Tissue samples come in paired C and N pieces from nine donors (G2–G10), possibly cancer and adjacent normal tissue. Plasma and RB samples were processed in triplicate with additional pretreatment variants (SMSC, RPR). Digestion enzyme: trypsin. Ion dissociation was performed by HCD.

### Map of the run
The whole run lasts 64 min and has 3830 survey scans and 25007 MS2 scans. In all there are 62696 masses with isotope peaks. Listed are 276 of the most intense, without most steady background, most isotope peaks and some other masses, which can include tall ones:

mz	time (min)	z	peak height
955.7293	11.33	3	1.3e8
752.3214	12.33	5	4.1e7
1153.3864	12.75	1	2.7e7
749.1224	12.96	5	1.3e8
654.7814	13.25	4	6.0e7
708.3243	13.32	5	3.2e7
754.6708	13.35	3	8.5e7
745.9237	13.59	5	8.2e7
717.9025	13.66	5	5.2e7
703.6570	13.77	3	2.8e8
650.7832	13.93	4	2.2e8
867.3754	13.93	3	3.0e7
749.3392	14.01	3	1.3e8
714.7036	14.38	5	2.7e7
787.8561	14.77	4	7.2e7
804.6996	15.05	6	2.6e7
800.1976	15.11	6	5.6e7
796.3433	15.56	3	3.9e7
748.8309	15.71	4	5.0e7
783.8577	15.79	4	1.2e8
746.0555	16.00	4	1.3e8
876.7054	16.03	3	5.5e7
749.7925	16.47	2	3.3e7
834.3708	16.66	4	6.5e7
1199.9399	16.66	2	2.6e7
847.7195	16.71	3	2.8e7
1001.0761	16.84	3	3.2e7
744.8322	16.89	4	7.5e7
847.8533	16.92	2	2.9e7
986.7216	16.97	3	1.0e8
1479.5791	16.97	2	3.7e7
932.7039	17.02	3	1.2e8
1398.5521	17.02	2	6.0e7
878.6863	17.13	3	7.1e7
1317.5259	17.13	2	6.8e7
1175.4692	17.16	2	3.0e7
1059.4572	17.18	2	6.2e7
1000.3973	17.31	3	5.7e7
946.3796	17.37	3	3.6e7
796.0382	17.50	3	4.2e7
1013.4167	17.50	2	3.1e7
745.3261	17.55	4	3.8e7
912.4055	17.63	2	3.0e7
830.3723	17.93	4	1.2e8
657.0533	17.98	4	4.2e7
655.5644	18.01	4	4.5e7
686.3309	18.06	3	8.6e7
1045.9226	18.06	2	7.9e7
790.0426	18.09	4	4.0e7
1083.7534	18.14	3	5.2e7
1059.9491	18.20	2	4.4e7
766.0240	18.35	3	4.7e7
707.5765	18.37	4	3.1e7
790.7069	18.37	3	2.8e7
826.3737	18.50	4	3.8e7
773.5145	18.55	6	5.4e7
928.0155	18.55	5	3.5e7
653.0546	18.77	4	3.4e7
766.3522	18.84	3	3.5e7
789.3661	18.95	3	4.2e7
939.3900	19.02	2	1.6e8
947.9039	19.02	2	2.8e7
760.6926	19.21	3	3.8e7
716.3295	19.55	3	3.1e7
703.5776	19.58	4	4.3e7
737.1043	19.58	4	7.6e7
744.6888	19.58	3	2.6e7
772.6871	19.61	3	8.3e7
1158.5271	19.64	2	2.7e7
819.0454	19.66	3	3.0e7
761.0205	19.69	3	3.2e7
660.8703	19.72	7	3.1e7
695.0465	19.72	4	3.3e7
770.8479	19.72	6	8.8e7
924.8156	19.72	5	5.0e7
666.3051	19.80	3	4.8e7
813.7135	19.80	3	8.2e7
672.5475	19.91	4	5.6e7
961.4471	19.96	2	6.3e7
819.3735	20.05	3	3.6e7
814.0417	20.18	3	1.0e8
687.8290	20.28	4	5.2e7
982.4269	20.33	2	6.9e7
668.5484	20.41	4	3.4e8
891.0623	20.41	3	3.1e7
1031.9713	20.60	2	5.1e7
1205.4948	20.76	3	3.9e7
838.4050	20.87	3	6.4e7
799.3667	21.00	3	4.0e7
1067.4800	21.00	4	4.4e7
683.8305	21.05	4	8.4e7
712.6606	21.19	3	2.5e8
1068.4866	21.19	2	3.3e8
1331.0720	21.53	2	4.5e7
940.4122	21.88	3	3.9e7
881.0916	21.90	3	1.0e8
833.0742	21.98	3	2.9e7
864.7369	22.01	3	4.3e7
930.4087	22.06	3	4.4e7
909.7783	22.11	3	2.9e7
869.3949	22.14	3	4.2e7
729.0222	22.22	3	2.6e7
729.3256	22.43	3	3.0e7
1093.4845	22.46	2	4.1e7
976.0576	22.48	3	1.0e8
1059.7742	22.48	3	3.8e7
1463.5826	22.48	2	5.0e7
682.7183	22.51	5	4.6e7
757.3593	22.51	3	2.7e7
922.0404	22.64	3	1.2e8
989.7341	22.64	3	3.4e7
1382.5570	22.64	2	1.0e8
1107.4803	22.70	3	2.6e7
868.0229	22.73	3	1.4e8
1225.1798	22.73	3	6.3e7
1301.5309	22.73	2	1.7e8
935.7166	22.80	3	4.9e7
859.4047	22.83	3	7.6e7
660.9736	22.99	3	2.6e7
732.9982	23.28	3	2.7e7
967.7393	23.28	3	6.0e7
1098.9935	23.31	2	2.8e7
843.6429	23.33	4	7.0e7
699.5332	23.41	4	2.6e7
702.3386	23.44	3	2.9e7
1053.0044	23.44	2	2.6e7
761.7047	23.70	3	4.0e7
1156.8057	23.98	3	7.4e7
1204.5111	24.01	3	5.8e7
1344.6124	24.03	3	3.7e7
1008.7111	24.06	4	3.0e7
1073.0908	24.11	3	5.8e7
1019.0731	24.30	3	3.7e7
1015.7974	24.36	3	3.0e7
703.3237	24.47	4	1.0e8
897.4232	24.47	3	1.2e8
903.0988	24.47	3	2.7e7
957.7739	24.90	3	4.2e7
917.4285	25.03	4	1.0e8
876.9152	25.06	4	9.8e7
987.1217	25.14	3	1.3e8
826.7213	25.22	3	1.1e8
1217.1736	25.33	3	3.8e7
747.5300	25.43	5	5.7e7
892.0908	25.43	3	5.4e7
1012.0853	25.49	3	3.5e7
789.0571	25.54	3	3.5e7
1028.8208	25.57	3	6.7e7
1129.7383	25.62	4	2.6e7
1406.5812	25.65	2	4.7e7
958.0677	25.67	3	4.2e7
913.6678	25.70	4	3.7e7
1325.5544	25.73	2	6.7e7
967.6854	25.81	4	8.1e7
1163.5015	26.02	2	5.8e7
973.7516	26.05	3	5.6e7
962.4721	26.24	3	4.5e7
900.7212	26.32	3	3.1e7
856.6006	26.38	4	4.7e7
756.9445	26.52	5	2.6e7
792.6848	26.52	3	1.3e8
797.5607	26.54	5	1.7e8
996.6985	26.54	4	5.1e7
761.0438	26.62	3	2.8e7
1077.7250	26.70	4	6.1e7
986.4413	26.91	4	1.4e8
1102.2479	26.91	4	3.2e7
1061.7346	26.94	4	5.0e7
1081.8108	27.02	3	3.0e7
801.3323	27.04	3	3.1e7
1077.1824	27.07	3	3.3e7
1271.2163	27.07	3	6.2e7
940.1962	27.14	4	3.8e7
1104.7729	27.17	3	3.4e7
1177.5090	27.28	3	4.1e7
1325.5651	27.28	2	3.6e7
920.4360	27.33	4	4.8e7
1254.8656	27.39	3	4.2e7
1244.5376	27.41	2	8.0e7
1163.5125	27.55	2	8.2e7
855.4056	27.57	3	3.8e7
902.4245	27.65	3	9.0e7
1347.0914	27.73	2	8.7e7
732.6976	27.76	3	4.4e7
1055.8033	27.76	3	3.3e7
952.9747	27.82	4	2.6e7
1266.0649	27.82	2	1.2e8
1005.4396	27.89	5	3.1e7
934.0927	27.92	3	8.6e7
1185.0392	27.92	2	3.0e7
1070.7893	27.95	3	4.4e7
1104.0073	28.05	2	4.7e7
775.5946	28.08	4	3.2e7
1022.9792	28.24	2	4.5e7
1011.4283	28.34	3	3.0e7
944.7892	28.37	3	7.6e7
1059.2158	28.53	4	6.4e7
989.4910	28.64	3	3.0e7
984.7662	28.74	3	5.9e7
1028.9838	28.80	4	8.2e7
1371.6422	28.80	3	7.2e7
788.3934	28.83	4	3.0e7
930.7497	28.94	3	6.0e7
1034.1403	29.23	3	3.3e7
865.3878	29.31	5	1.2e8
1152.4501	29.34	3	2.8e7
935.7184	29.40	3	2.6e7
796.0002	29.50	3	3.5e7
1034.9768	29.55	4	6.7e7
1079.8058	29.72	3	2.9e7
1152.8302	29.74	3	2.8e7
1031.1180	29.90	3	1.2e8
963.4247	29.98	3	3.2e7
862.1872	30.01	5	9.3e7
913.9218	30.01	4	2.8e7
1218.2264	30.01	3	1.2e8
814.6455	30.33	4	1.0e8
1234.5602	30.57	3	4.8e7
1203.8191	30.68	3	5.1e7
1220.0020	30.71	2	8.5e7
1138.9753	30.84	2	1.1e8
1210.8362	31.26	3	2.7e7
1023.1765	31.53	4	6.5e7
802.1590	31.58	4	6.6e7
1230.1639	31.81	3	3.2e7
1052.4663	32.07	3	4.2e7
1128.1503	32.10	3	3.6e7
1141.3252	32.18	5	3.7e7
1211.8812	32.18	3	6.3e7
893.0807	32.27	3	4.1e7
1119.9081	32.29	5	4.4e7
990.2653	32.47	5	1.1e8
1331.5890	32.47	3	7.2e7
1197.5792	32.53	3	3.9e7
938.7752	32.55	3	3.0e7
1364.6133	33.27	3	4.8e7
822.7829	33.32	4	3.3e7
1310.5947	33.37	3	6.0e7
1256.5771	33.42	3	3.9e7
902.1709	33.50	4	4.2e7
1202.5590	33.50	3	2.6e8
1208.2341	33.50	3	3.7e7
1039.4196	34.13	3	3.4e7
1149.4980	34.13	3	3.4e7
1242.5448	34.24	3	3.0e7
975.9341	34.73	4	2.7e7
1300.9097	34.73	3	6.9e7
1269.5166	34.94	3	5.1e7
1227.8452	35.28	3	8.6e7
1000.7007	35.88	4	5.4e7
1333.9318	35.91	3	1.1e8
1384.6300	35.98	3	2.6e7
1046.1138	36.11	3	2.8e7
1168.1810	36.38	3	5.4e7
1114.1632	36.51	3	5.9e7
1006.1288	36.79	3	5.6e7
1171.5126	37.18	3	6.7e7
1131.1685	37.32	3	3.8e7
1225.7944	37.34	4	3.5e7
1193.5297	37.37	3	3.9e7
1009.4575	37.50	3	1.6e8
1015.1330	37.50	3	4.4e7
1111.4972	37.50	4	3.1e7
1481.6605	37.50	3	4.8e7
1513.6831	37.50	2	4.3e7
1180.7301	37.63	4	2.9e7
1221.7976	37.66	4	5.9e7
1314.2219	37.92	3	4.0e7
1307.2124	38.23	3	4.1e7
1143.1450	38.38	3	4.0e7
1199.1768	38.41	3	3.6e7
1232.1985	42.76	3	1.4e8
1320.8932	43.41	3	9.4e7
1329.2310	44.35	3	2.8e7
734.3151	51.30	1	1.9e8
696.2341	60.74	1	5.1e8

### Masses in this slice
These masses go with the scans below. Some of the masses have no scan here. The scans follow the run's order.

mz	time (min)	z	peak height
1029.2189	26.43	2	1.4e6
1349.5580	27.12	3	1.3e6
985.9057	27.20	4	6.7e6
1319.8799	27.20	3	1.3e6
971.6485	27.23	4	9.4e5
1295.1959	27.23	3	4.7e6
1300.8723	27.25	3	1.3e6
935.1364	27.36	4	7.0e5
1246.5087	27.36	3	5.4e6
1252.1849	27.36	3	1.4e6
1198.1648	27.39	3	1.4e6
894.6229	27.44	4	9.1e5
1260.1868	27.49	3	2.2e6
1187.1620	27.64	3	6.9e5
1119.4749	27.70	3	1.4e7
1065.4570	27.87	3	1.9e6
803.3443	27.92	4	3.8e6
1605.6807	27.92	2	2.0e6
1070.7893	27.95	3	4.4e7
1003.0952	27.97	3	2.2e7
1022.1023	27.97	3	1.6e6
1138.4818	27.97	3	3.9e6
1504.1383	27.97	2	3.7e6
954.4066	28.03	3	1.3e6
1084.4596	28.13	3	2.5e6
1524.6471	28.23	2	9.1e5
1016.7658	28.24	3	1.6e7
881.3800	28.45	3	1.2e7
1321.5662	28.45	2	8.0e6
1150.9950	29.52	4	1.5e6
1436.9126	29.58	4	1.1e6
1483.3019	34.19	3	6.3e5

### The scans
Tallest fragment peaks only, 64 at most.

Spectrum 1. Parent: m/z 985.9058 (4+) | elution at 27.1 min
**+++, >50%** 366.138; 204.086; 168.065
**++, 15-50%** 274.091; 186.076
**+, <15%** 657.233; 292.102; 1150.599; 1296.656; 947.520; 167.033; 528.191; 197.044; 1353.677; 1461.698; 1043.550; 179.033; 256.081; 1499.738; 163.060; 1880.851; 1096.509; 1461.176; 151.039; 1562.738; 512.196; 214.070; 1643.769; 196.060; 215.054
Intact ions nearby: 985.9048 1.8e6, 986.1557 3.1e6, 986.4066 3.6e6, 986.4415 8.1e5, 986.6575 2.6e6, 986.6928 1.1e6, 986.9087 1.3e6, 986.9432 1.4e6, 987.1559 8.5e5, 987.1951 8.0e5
Putative IDs: unknown

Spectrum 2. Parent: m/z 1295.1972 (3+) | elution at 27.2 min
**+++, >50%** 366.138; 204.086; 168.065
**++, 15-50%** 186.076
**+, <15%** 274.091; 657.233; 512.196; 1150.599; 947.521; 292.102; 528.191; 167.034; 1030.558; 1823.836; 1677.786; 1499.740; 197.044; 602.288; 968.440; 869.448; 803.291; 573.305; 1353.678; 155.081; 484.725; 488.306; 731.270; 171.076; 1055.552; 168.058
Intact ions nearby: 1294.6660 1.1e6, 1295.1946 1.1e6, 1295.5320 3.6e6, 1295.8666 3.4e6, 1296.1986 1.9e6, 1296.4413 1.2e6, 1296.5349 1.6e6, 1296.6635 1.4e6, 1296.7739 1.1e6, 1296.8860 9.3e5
Putative IDs:
- NMTLLVEK plus an N-glycan near 2936 Da; its composition is open (very likely, 90%)
Fragment matches: HexNAc-2H2O oxonium at 168.065, HexNAc-H2O oxonium at 186.076, HexNAc oxonium at 204.086, NeuAc-H2O oxonium at 274.091, NeuAc oxonium at 292.102, HexHexNAc oxonium at 366.138, y4 at 488.306, HexHexNAcFuc oxonium at 512.196, Hex2HexNAc oxonium at 528.191, b5 at 573.305, HexHexNAcNeuAc oxonium at 657.233, Y0 at 947.521, Y1 at 1150.599, Y2 at 1353.678, Y2+Fuc at 1499.740, Y4 at 1677.786

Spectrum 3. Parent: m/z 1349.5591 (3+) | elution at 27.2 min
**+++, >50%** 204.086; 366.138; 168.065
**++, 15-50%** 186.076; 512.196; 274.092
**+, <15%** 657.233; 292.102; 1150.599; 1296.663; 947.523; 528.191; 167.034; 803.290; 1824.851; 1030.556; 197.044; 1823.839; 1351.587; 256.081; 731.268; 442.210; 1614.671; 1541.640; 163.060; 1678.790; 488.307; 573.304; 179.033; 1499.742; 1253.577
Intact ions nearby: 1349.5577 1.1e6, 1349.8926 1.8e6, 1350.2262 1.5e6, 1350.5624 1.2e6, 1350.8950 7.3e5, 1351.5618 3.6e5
Putative IDs:
- NMTLLVEK plus an N-glycan near 3098 Da; its composition is open, taking the precursor as the M+1 isotope peak (very likely, 90%)
Fragment matches: HexNAc-2H2O oxonium at 168.065, HexNAc-H2O oxonium at 186.076, HexNAc oxonium at 204.086, NeuAc-H2O oxonium at 274.092, NeuAc oxonium at 292.102, HexHexNAc oxonium at 366.138, b4-H2O at 442.210, y4 at 488.307, HexHexNAcFuc oxonium at 512.196, Hex2HexNAc oxonium at 528.191, b5 at 573.304, HexHexNAcNeuAc oxonium at 657.233, Y0 at 947.523, Y1 at 1150.599, Y1+Fuc at 1296.663, Y2+Fuc at 1499.742

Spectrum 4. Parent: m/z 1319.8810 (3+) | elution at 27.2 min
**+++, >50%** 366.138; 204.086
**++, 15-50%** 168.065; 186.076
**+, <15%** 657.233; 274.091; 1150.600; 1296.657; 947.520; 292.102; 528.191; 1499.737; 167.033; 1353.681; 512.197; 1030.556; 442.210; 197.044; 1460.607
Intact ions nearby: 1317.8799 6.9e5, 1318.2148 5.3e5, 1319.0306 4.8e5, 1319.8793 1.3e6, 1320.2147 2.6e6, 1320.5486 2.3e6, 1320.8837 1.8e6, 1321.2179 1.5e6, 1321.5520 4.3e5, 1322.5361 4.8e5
Putative IDs: none found

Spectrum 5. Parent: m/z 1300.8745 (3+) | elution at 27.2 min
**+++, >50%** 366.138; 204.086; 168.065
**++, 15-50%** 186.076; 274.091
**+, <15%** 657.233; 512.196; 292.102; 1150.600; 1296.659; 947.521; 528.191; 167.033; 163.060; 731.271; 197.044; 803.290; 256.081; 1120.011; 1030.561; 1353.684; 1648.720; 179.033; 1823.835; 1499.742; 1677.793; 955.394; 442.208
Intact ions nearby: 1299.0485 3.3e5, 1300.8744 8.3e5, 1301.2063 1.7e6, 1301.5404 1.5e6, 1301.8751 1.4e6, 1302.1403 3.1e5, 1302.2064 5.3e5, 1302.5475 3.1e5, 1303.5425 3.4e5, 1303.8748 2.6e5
Putative IDs: none found

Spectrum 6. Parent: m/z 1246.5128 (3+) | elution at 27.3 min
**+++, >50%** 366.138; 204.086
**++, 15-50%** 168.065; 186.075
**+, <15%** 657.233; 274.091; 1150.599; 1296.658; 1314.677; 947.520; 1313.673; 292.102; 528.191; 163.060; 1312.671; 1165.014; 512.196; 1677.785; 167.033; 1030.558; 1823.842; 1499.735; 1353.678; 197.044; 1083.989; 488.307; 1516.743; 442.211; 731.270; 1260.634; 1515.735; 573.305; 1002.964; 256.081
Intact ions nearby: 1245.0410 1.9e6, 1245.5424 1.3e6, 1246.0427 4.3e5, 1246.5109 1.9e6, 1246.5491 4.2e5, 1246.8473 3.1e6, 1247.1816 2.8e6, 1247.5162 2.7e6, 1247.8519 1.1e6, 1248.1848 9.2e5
Putative IDs:
- N[Glycan:HexNAc6Hex7Fuc1NeuAc1]MTLLVEK (very likely, 90%)
Fragment matches: HexNAc-2H2O oxonium at 168.065, HexNAc-H2O oxonium at 186.075, HexNAc oxonium at 204.086, NeuAc-H2O oxonium at 274.091, NeuAc oxonium at 292.102, HexHexNAc oxonium at 366.138, b4-H2O at 442.211, y4 at 488.307, HexHexNAcFuc oxonium at 512.196, Hex2HexNAc oxonium at 528.191, b5 at 573.305, HexHexNAcNeuAc oxonium at 657.233, Y0 at 947.520, Y1 at 1150.599, Y1+Fuc at 1296.658, Y2 at 1353.678, Y2+Fuc at 1499.735, Y3 at 1515.735, Y3 isotope at 1516.743, Y4 at 1677.785

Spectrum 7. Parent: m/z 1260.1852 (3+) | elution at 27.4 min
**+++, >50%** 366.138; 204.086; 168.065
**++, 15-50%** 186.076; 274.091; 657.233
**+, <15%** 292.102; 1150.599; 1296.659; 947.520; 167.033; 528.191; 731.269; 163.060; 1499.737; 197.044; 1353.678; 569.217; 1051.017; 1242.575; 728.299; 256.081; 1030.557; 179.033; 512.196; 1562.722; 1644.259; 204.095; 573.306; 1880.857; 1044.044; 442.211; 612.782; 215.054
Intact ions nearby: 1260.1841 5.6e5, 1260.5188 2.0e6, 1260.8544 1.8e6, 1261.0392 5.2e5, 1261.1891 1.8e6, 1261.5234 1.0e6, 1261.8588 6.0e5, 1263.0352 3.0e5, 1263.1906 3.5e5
Putative IDs: unassigned

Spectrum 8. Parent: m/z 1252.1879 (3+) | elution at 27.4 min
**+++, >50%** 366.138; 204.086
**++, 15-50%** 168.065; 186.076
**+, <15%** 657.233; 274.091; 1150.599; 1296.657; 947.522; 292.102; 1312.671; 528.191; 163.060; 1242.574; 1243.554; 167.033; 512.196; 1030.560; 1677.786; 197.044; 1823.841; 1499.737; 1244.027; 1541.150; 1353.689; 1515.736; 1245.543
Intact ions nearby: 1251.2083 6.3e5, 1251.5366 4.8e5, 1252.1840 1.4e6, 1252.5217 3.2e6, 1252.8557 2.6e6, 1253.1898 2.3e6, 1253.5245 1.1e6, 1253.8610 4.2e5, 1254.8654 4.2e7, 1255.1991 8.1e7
Putative IDs: unidentified

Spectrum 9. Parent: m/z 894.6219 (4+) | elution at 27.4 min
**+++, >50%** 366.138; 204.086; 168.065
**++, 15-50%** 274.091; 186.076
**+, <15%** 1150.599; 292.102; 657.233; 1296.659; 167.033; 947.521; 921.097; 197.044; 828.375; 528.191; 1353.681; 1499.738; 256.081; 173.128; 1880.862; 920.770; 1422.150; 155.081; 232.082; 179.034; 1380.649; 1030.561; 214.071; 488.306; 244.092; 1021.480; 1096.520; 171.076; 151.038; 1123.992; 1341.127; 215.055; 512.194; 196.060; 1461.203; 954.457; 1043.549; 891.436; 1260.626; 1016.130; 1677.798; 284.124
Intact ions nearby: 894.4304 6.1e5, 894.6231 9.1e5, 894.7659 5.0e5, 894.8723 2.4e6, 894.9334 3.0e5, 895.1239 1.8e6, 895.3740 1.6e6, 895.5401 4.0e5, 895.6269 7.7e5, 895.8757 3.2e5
Putative IDs: no reliable match

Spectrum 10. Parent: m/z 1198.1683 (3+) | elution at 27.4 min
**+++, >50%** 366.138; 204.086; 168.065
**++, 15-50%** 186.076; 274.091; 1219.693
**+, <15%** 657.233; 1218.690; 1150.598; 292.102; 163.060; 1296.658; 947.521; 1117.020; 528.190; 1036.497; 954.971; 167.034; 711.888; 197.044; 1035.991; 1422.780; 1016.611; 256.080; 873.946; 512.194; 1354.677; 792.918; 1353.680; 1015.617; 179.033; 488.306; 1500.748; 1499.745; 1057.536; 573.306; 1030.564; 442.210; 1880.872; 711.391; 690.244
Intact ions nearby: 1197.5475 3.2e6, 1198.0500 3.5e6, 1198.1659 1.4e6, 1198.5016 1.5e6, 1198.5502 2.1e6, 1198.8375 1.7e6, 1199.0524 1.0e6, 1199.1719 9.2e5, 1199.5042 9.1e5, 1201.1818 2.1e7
Putative IDs:
- NMTLLVEK with an N-glycan of about 2645 Da, composition not settled (very likely, 90%)
Fragment matches: HexNAc-2H2O oxonium at 168.065, HexNAc-H2O oxonium at 186.076, HexNAc oxonium at 204.086, HexHexNAc oxonium at 366.138, b4-H2O at 442.210, y4 at 488.306, HexHexNAcFuc oxonium at 512.194, Hex2HexNAc oxonium at 528.190, b5 at 573.306, Y0 at 947.521, Y1 at 1150.598, Y1+Fuc at 1296.658, Y2 at 1353.680, Y2 isotope at 1354.677, Y2+Fuc at 1499.745, Y2+Fuc isotope at 1500.748

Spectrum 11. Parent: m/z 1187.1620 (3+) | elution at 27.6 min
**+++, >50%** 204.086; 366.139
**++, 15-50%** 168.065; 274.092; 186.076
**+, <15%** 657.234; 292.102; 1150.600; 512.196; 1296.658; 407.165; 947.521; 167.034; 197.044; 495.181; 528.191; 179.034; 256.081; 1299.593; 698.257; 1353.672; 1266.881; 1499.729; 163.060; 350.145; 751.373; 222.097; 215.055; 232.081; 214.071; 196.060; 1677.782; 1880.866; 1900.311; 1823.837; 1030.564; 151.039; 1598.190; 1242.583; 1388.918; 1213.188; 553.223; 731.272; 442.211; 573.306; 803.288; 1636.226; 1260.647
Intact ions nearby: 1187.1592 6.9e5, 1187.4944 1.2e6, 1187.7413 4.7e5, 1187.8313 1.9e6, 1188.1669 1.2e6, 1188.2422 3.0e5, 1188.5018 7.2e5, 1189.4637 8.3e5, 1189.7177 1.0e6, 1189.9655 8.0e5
Putative IDs: not identified

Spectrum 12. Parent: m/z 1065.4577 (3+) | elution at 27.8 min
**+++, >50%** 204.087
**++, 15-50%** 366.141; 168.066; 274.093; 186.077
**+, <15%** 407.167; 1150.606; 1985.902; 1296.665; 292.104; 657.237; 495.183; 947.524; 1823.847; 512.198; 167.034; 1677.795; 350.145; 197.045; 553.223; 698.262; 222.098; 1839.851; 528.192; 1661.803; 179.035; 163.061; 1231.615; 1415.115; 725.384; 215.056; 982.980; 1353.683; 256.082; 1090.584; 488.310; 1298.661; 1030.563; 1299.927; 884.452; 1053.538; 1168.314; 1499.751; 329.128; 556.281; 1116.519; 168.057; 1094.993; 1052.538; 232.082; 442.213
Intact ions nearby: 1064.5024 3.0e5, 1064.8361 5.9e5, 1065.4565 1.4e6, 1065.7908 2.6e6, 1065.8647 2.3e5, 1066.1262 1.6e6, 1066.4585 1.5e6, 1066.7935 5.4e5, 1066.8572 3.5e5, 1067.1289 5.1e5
Putative IDs: unidentified

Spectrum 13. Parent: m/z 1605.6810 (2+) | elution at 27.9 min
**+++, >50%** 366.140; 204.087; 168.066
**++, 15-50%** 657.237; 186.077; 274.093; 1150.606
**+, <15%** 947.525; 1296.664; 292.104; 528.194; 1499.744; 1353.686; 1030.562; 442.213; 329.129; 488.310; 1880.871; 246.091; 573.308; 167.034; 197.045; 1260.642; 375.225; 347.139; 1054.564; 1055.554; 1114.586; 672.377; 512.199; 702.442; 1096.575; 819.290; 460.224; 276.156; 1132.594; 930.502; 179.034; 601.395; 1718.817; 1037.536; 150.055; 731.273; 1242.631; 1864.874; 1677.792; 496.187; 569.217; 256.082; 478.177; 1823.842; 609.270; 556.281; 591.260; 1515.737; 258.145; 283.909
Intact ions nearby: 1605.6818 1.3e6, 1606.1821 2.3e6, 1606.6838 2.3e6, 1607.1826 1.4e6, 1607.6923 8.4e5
Putative IDs:
- N[Glycan:HexNAc5Hex5Fuc1NeuAc1]MTLLVEK (very likely, 90%)
Fragment matches: HexNAc-2H2O oxonium at 168.066, HexNAc-H2O oxonium at 186.077, HexNAc oxonium at 204.087, b2 at 246.091, y2-H2O at 258.145, NeuAc-H2O oxonium at 274.093, y2 at 276.156, NeuAc oxonium at 292.104, b3-H2O at 329.129, b3 at 347.139, HexHexNAc oxonium at 366.140, y3 at 375.225, b4-H2O at 442.213, b4 at 460.224, y4 at 488.310, HexHexNAcFuc oxonium at 512.199, Hex2HexNAc oxonium at 528.194, b5-NH3 at 556.281, b5 at 573.308, y5 at 601.395, HexHexNAcNeuAc oxonium at 657.237, b6 at 672.377, y6 at 702.442, Y0 at 947.525, Y1 at 1150.606, Y1+Fuc at 1296.664, Y2 at 1353.686, Y2+Fuc at 1499.744, Y3 at 1515.737, Y4 at 1677.792

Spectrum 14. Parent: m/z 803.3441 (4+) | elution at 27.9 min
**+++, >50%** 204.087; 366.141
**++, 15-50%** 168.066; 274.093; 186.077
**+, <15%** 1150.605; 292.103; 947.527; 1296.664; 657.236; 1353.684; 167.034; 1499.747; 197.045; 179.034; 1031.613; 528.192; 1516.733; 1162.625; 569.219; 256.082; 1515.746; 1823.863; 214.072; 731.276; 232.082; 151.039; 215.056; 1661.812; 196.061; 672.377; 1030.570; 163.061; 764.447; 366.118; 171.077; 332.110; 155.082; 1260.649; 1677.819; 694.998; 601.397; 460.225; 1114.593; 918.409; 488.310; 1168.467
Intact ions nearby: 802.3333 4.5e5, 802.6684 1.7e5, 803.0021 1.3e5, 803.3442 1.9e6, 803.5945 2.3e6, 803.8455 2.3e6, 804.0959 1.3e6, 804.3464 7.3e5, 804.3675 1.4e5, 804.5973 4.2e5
Putative IDs:
- N[Glycan:HexNAc5Hex5Fuc1NeuAc1]MTLLVEK (very likely, 90%)
Fragment matches: HexNAc-2H2O oxonium at 168.066, HexNAc-H2O oxonium at 186.077, HexNAc oxonium at 204.087, NeuAc-H2O oxonium at 274.093, NeuAc oxonium at 292.103, HexHexNAc oxonium at 366.141, b4 at 460.225, y4 at 488.310, Hex2HexNAc oxonium at 528.192, y5 at 601.397, HexHexNAcNeuAc oxonium at 657.236, b6 at 672.377, Y0 at 947.527, Y1 at 1150.605, Y1+Fuc at 1296.664, Y2 at 1353.684, Y2+Fuc at 1499.747, Y3 at 1515.746, Y4 at 1677.819

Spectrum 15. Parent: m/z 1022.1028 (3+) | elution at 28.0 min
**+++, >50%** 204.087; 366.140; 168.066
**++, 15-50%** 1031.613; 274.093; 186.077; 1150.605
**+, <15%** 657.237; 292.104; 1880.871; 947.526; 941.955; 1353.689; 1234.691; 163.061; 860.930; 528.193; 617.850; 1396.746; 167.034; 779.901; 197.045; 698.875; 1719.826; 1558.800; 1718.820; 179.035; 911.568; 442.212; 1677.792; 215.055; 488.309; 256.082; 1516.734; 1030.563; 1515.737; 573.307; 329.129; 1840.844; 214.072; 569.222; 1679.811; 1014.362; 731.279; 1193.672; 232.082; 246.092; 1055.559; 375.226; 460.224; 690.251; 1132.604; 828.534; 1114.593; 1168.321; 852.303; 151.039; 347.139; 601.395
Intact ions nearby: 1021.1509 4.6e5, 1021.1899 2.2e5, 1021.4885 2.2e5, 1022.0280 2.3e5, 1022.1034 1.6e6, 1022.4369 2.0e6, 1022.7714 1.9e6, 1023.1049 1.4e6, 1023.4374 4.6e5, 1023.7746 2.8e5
Putative IDs:
- N[Glycan:HexNAc5Hex5NeuAc1]MTLLVEK (very likely, 90%)
Fragment matches: HexNAc-2H2O oxonium at 168.066, HexNAc-H2O oxonium at 186.077, HexNAc oxonium at 204.087, b2 at 246.092, NeuAc-H2O oxonium at 274.093, NeuAc oxonium at 292.104, b3-H2O at 329.129, b3 at 347.139, HexHexNAc oxonium at 366.140, y3 at 375.226, b4-H2O at 442.212, b4 at 460.224, y4 at 488.309, Hex2HexNAc oxonium at 528.193, b5 at 573.307, y5 at 601.395, HexHexNAcNeuAc oxonium at 657.237, Y0 at 947.526, Y1 at 1150.605, Y2 at 1353.689, Y3 at 1515.737, Y3 isotope at 1516.734, Y4 at 1677.792

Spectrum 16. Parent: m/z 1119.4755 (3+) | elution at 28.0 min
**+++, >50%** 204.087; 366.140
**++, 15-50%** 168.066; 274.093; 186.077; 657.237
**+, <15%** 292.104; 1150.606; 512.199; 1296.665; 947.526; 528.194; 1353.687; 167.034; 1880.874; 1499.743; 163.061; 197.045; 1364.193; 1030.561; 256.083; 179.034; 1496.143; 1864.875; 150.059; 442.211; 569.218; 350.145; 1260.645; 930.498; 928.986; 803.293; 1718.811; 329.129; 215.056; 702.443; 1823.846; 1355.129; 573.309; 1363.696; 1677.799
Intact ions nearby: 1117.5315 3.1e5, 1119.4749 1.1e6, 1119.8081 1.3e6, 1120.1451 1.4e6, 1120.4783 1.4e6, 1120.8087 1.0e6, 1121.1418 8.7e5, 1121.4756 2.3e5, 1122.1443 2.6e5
Putative IDs:
- NMTLLVEK carrying about 2409 Da of N-glycan of unsettled composition (very likely, 90%)
Fragment matches: HexNAc-2H2O oxonium at 168.066, HexNAc-H2O oxonium at 186.077, HexNAc oxonium at 204.087, NeuAc-H2O oxonium at 274.093, NeuAc oxonium at 292.104, b3-H2O at 329.129, HexHexNAc oxonium at 366.140, b4-H2O at 442.211, HexHexNAcFuc oxonium at 512.199, Hex2HexNAc oxonium at 528.194, b5 at 573.309, HexHexNAcNeuAc oxonium at 657.237, y6 at 702.443, Y0 at 947.526, Y1 at 1150.606, Y1+Fuc at 1296.665, Y2 at 1353.687, Y2+Fuc at 1499.743, Y4 at 1677.799

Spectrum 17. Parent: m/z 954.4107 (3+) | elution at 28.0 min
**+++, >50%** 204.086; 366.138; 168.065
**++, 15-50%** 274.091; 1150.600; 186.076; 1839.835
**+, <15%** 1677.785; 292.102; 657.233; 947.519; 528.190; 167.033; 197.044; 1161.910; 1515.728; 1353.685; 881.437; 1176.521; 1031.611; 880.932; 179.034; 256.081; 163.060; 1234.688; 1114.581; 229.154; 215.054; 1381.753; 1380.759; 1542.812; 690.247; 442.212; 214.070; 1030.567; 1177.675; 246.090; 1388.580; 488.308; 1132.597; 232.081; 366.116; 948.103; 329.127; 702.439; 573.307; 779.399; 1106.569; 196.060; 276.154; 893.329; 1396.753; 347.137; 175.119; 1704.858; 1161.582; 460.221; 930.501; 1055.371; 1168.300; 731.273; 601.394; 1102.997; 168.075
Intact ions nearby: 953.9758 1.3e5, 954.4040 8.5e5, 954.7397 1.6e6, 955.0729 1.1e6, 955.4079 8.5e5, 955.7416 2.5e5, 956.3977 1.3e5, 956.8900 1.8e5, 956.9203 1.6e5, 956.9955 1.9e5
Putative IDs:
- N[Glycan:HexNAc4Hex5NeuAc1]MTLLVEK (very likely, 90%)
Fragment matches: HexNAc-2H2O oxonium at 168.065, HexNAc-H2O oxonium at 186.076, HexNAc oxonium at 204.086, b2 at 246.090, NeuAc-H2O oxonium at 274.091, y2 at 276.154, NeuAc oxonium at 292.102, b3-H2O at 329.127, b3 at 347.137, HexHexNAc oxonium at 366.138, b4-H2O at 442.212, b4 at 460.221, y4 at 488.308, Hex2HexNAc oxonium at 528.190, b5 at 573.307, y5 at 601.394, HexHexNAcNeuAc oxonium at 657.233, y6 at 702.439, Y0 at 947.519, Y1 at 1150.600, Y2 at 1353.685, Y3 at 1515.728, Y4 at 1677.785, Y5 at 1839.835

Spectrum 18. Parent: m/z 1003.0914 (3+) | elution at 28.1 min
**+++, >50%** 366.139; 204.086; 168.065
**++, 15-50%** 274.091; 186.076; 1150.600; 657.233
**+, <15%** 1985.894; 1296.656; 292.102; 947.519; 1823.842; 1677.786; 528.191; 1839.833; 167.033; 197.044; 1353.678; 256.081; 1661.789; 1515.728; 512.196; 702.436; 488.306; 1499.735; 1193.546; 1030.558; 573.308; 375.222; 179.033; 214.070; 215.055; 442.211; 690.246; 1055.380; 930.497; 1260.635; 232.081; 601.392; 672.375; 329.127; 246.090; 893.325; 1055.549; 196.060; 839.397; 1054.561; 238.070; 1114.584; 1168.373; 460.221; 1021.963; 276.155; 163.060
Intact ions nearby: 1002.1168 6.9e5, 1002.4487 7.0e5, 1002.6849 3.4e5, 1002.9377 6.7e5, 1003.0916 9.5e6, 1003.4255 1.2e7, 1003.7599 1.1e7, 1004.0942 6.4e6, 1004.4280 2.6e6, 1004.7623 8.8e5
Putative IDs:
- N[Glycan:HexNAc4Hex5Fuc1NeuAc1]MTLLVEK (very likely, 90%)
Fragment matches: HexNAc-2H2O oxonium at 168.065, HexNAc-H2O oxonium at 186.076, HexNAc oxonium at 204.086, b2 at 246.090, NeuAc-H2O oxonium at 274.091, y2 at 276.155, NeuAc oxonium at 292.102, b3-H2O at 329.127, HexHexNAc oxonium at 366.139, y3 at 375.222, b4-H2O at 442.211, b4 at 460.221, y4 at 488.306, HexHexNAcFuc oxonium at 512.196, Hex2HexNAc oxonium at 528.191, b5 at 573.308, y5 at 601.392, HexHexNAcNeuAc oxonium at 657.233, b6 at 672.375, y6 at 702.436, Y4++ at 839.397, Y0 at 947.519, Y1 at 1150.600, Y1+Fuc at 1296.656, Y2 at 1353.678, Y2+Fuc at 1499.735, Y3 at 1515.728, Y4 at 1677.786, Y5 at 1839.833

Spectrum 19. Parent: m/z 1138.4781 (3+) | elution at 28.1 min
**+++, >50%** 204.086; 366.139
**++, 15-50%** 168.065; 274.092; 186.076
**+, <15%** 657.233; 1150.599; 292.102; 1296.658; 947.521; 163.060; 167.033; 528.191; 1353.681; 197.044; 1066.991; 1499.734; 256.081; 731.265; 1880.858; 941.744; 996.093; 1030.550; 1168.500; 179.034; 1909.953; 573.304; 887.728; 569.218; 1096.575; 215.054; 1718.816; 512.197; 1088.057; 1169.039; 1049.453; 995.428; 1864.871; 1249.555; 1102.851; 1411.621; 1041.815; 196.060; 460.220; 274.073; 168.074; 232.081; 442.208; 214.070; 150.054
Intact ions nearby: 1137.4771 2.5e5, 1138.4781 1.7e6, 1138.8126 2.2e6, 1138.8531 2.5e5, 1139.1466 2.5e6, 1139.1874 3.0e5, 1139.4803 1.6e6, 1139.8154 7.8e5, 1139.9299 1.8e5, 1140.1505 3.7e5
Putative IDs:
- N[Glycan:HexNAc6Hex5Fuc1NeuAc1]MTLLVEK (very likely, 90%)
Fragment matches: HexNAc-2H2O oxonium at 168.065, HexNAc-H2O oxonium at 186.076, HexNAc oxonium at 204.086, NeuAc-H2O oxonium at 274.092, NeuAc oxonium at 292.102, HexHexNAc oxonium at 366.139, b4-H2O at 442.208, b4 at 460.220, HexHexNAcFuc oxonium at 512.197, Hex2HexNAc oxonium at 528.191, b5 at 573.304, HexHexNAcNeuAc oxonium at 657.233, Y0 at 947.521, Y1 at 1150.599, Y1+Fuc at 1296.658, Y2 at 1353.681, Y2+Fuc at 1499.734

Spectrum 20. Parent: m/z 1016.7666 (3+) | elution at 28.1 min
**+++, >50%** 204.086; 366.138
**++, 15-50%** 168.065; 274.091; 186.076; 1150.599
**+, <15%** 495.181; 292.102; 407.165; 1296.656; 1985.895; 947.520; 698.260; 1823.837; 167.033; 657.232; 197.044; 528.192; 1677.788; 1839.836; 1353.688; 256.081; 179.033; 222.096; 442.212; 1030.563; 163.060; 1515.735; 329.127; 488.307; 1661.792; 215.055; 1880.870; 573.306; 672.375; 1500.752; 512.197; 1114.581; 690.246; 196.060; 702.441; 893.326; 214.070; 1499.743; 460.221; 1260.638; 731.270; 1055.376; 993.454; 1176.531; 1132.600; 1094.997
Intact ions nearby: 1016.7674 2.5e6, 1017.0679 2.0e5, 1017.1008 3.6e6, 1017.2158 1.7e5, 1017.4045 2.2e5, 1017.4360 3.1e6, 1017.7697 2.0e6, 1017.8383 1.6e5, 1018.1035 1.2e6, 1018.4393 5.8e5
Putative IDs:
- N[Glycan:HexNAc5Hex4Fuc1NeuAc1]MTLLVEK (very likely, 90%)
Fragment matches: HexNAc-2H2O oxonium at 168.065, HexNAc-H2O oxonium at 186.076, HexNAc oxonium at 204.086, NeuAc-H2O oxonium at 274.091, NeuAc oxonium at 292.102, b3-H2O at 329.127, HexHexNAc oxonium at 366.138, b4-H2O at 442.212, b4 at 460.221, y4 at 488.307, HexHexNAcFuc oxonium at 512.197, Hex2HexNAc oxonium at 528.192, b5 at 573.306, HexHexNAcNeuAc oxonium at 657.232, b6 at 672.375, y6 at 702.441, Y0 at 947.520, Y1 at 1150.599, Y1+Fuc at 1296.656, Y2 at 1353.688, Y2+Fuc at 1499.743, Y2+Fuc isotope at 1500.752, Y3 at 1515.735, Y4 at 1677.788, Y5 at 1839.836

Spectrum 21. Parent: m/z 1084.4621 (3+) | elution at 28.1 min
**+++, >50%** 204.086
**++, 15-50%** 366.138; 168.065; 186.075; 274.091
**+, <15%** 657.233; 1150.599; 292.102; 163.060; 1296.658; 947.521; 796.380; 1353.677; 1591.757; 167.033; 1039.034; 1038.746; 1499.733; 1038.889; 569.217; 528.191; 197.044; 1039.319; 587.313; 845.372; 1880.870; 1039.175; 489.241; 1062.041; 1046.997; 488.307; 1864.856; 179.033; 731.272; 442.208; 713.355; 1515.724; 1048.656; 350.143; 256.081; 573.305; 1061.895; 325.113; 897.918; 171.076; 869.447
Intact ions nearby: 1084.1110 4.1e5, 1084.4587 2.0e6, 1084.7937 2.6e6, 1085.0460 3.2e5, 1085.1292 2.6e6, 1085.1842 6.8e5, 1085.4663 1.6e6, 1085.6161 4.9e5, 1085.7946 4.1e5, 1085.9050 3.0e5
Putative IDs:
- N[Glycan:HexNAc6Hex4Fuc1NeuAc1]MTLLVEK (very likely, 90%)
Fragment matches: HexNAc-2H2O oxonium at 168.065, HexNAc-H2O oxonium at 186.075, HexNAc oxonium at 204.086, NeuAc-H2O oxonium at 274.091, NeuAc oxonium at 292.102, HexHexNAc oxonium at 366.138, b4-H2O at 442.208, y4 at 488.307, Hex2HexNAc oxonium at 528.191, b5 at 573.305, HexHexNAcNeuAc oxonium at 657.233, Y0 at 947.521, Y1 at 1150.599, Y1+Fuc at 1296.658, Y2 at 1353.677, Y2+Fuc at 1499.733, Y3 at 1515.724

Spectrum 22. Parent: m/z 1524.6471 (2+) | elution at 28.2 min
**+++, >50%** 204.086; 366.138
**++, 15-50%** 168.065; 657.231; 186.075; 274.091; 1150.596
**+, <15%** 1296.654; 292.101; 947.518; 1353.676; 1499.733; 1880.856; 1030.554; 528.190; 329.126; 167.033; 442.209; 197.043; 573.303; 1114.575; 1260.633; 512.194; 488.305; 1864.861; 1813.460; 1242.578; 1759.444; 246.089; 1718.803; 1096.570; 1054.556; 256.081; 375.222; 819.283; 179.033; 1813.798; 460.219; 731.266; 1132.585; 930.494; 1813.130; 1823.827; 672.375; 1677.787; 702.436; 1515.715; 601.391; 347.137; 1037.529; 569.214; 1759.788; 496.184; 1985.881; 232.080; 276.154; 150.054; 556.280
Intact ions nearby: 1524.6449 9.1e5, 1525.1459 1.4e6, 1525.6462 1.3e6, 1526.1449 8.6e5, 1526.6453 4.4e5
Putative IDs:
- N[Glycan:HexNAc5Hex4Fuc1NeuAc1]MTLLVEK (very likely, 90%)
Fragment matches: HexNAc-2H2O oxonium at 168.065, HexNAc-H2O oxonium at 186.075, HexNAc oxonium at 204.086, b2 at 246.089, NeuAc-H2O oxonium at 274.091, y2 at 276.154, NeuAc oxonium at 292.101, b3-H2O at 329.126, b3 at 347.137, HexHexNAc oxonium at 366.138, y3 at 375.222, b4-H2O at 442.209, b4 at 460.219, y4 at 488.305, HexHexNAcFuc oxonium at 512.194, Hex2HexNAc oxonium at 528.190, b5-NH3 at 556.280, b5 at 573.303, y5 at 601.391, HexHexNAcNeuAc oxonium at 657.231, b6 at 672.375, y6 at 702.436, Y0 at 947.518, Y1 at 1150.596, Y1+Fuc at 1296.654, Y2 at 1353.676, Y2+Fuc at 1499.733, Y3 at 1515.715, Y4 at 1677.787

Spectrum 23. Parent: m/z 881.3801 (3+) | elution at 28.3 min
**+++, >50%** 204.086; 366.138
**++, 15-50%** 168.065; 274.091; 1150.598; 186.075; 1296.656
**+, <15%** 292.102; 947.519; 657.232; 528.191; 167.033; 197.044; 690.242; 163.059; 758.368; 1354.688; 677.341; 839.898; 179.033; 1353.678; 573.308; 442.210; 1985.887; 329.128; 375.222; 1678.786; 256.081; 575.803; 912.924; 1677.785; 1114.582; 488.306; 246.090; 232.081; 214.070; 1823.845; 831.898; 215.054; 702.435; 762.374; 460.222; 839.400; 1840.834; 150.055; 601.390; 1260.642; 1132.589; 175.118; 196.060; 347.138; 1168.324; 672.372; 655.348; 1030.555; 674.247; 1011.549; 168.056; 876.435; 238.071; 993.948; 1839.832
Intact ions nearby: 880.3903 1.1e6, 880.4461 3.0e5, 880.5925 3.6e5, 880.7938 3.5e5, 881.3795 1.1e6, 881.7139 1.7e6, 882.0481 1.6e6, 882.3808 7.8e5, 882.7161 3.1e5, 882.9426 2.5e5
Putative IDs:
- N[Glycan:HexNAc3Hex4Fuc1NeuAc1]MTLLVEK (very likely, 90%)
Fragment matches: HexNAc-2H2O oxonium at 168.065, HexNAc-H2O oxonium at 186.075, HexNAc oxonium at 204.086, b2 at 246.090, NeuAc-H2O oxonium at 274.091, NeuAc oxonium at 292.102, b3-H2O at 329.128, b3 at 347.138, HexHexNAc oxonium at 366.138, y3 at 375.222, b4-H2O at 442.210, b4 at 460.222, y4 at 488.306, Hex2HexNAc oxonium at 528.191, b5 at 573.308, Y1++ at 575.803, y5 at 601.390, b6-NH3 at 655.348, HexHexNAcNeuAc oxonium at 657.232, b6 at 672.372, Y2++ at 677.341, y6 at 702.435, Y3++ at 758.368, Y4++ at 839.400, Y4++ isotope at 839.898, Y0 at 947.519, Y1 at 1150.598, Y1+Fuc at 1296.656, Y2 at 1353.678, Y2 isotope at 1354.688, Y4 at 1677.785, Y4 isotope at 1678.786, Y5 at 1839.832, Y5 isotope at 1840.834

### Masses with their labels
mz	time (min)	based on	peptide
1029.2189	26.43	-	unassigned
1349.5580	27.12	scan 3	NMTLLVEK plus an N-glycan near 3098 Da; its composition is open, taking the precursor as the M+1 isotope peak
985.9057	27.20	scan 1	unassigned
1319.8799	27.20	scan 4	unassigned
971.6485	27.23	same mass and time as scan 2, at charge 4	NMTLLVEK with an N-glycan of about 2936 Da, composition not settled
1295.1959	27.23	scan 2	NMTLLVEK plus an N-glycan near 2936 Da; its composition is open
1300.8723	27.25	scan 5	unassigned
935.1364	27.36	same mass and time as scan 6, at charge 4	N[Glycan:HexNAc6Hex7Fuc1NeuAc1]MTLLVEK
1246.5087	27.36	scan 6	N[Glycan:HexNAc6Hex7Fuc1NeuAc1]MTLLVEK
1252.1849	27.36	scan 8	unassigned
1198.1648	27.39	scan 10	NMTLLVEK, glycosylated (about 2645 Da of glycan, composition uncertain)
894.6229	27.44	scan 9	unassigned
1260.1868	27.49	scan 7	unassigned
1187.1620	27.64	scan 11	unassigned
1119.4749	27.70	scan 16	NMTLLVEK carrying about 2409 Da of N-glycan of unsettled composition
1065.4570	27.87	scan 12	unassigned
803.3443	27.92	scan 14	N[Glycan:HexNAc5Hex5Fuc1NeuAc1]MTLLVEK
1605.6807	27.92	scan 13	N[Glycan:HexNAc5Hex5Fuc1NeuAc1]MTLLVEK
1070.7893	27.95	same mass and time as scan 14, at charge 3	N[Glycan:HexNAc5Hex5Fuc1NeuAc1]MTLLVEK
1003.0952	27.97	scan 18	N[Glycan:HexNAc4Hex5Fuc1NeuAc1]MTLLVEK
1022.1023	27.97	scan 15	N[Glycan:HexNAc5Hex5NeuAc1]MTLLVEK
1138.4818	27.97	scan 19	N[Glycan:HexNAc6Hex5Fuc1NeuAc1]MTLLVEK
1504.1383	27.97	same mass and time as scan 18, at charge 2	N[Glycan:HexNAc4Hex5Fuc1NeuAc1]MTLLVEK
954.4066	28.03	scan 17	N[Glycan:HexNAc4Hex5NeuAc1]MTLLVEK
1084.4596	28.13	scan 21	N[Glycan:HexNAc6Hex4Fuc1NeuAc1]MTLLVEK
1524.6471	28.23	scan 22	N[Glycan:HexNAc5Hex4Fuc1NeuAc1]MTLLVEK
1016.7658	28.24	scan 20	N[Glycan:HexNAc5Hex4Fuc1NeuAc1]MTLLVEK
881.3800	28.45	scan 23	N[Glycan:HexNAc3Hex4Fuc1NeuAc1]MTLLVEK
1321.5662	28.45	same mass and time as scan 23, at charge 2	N[Glycan:HexNAc3Hex4Fuc1NeuAc1]MTLLVEK
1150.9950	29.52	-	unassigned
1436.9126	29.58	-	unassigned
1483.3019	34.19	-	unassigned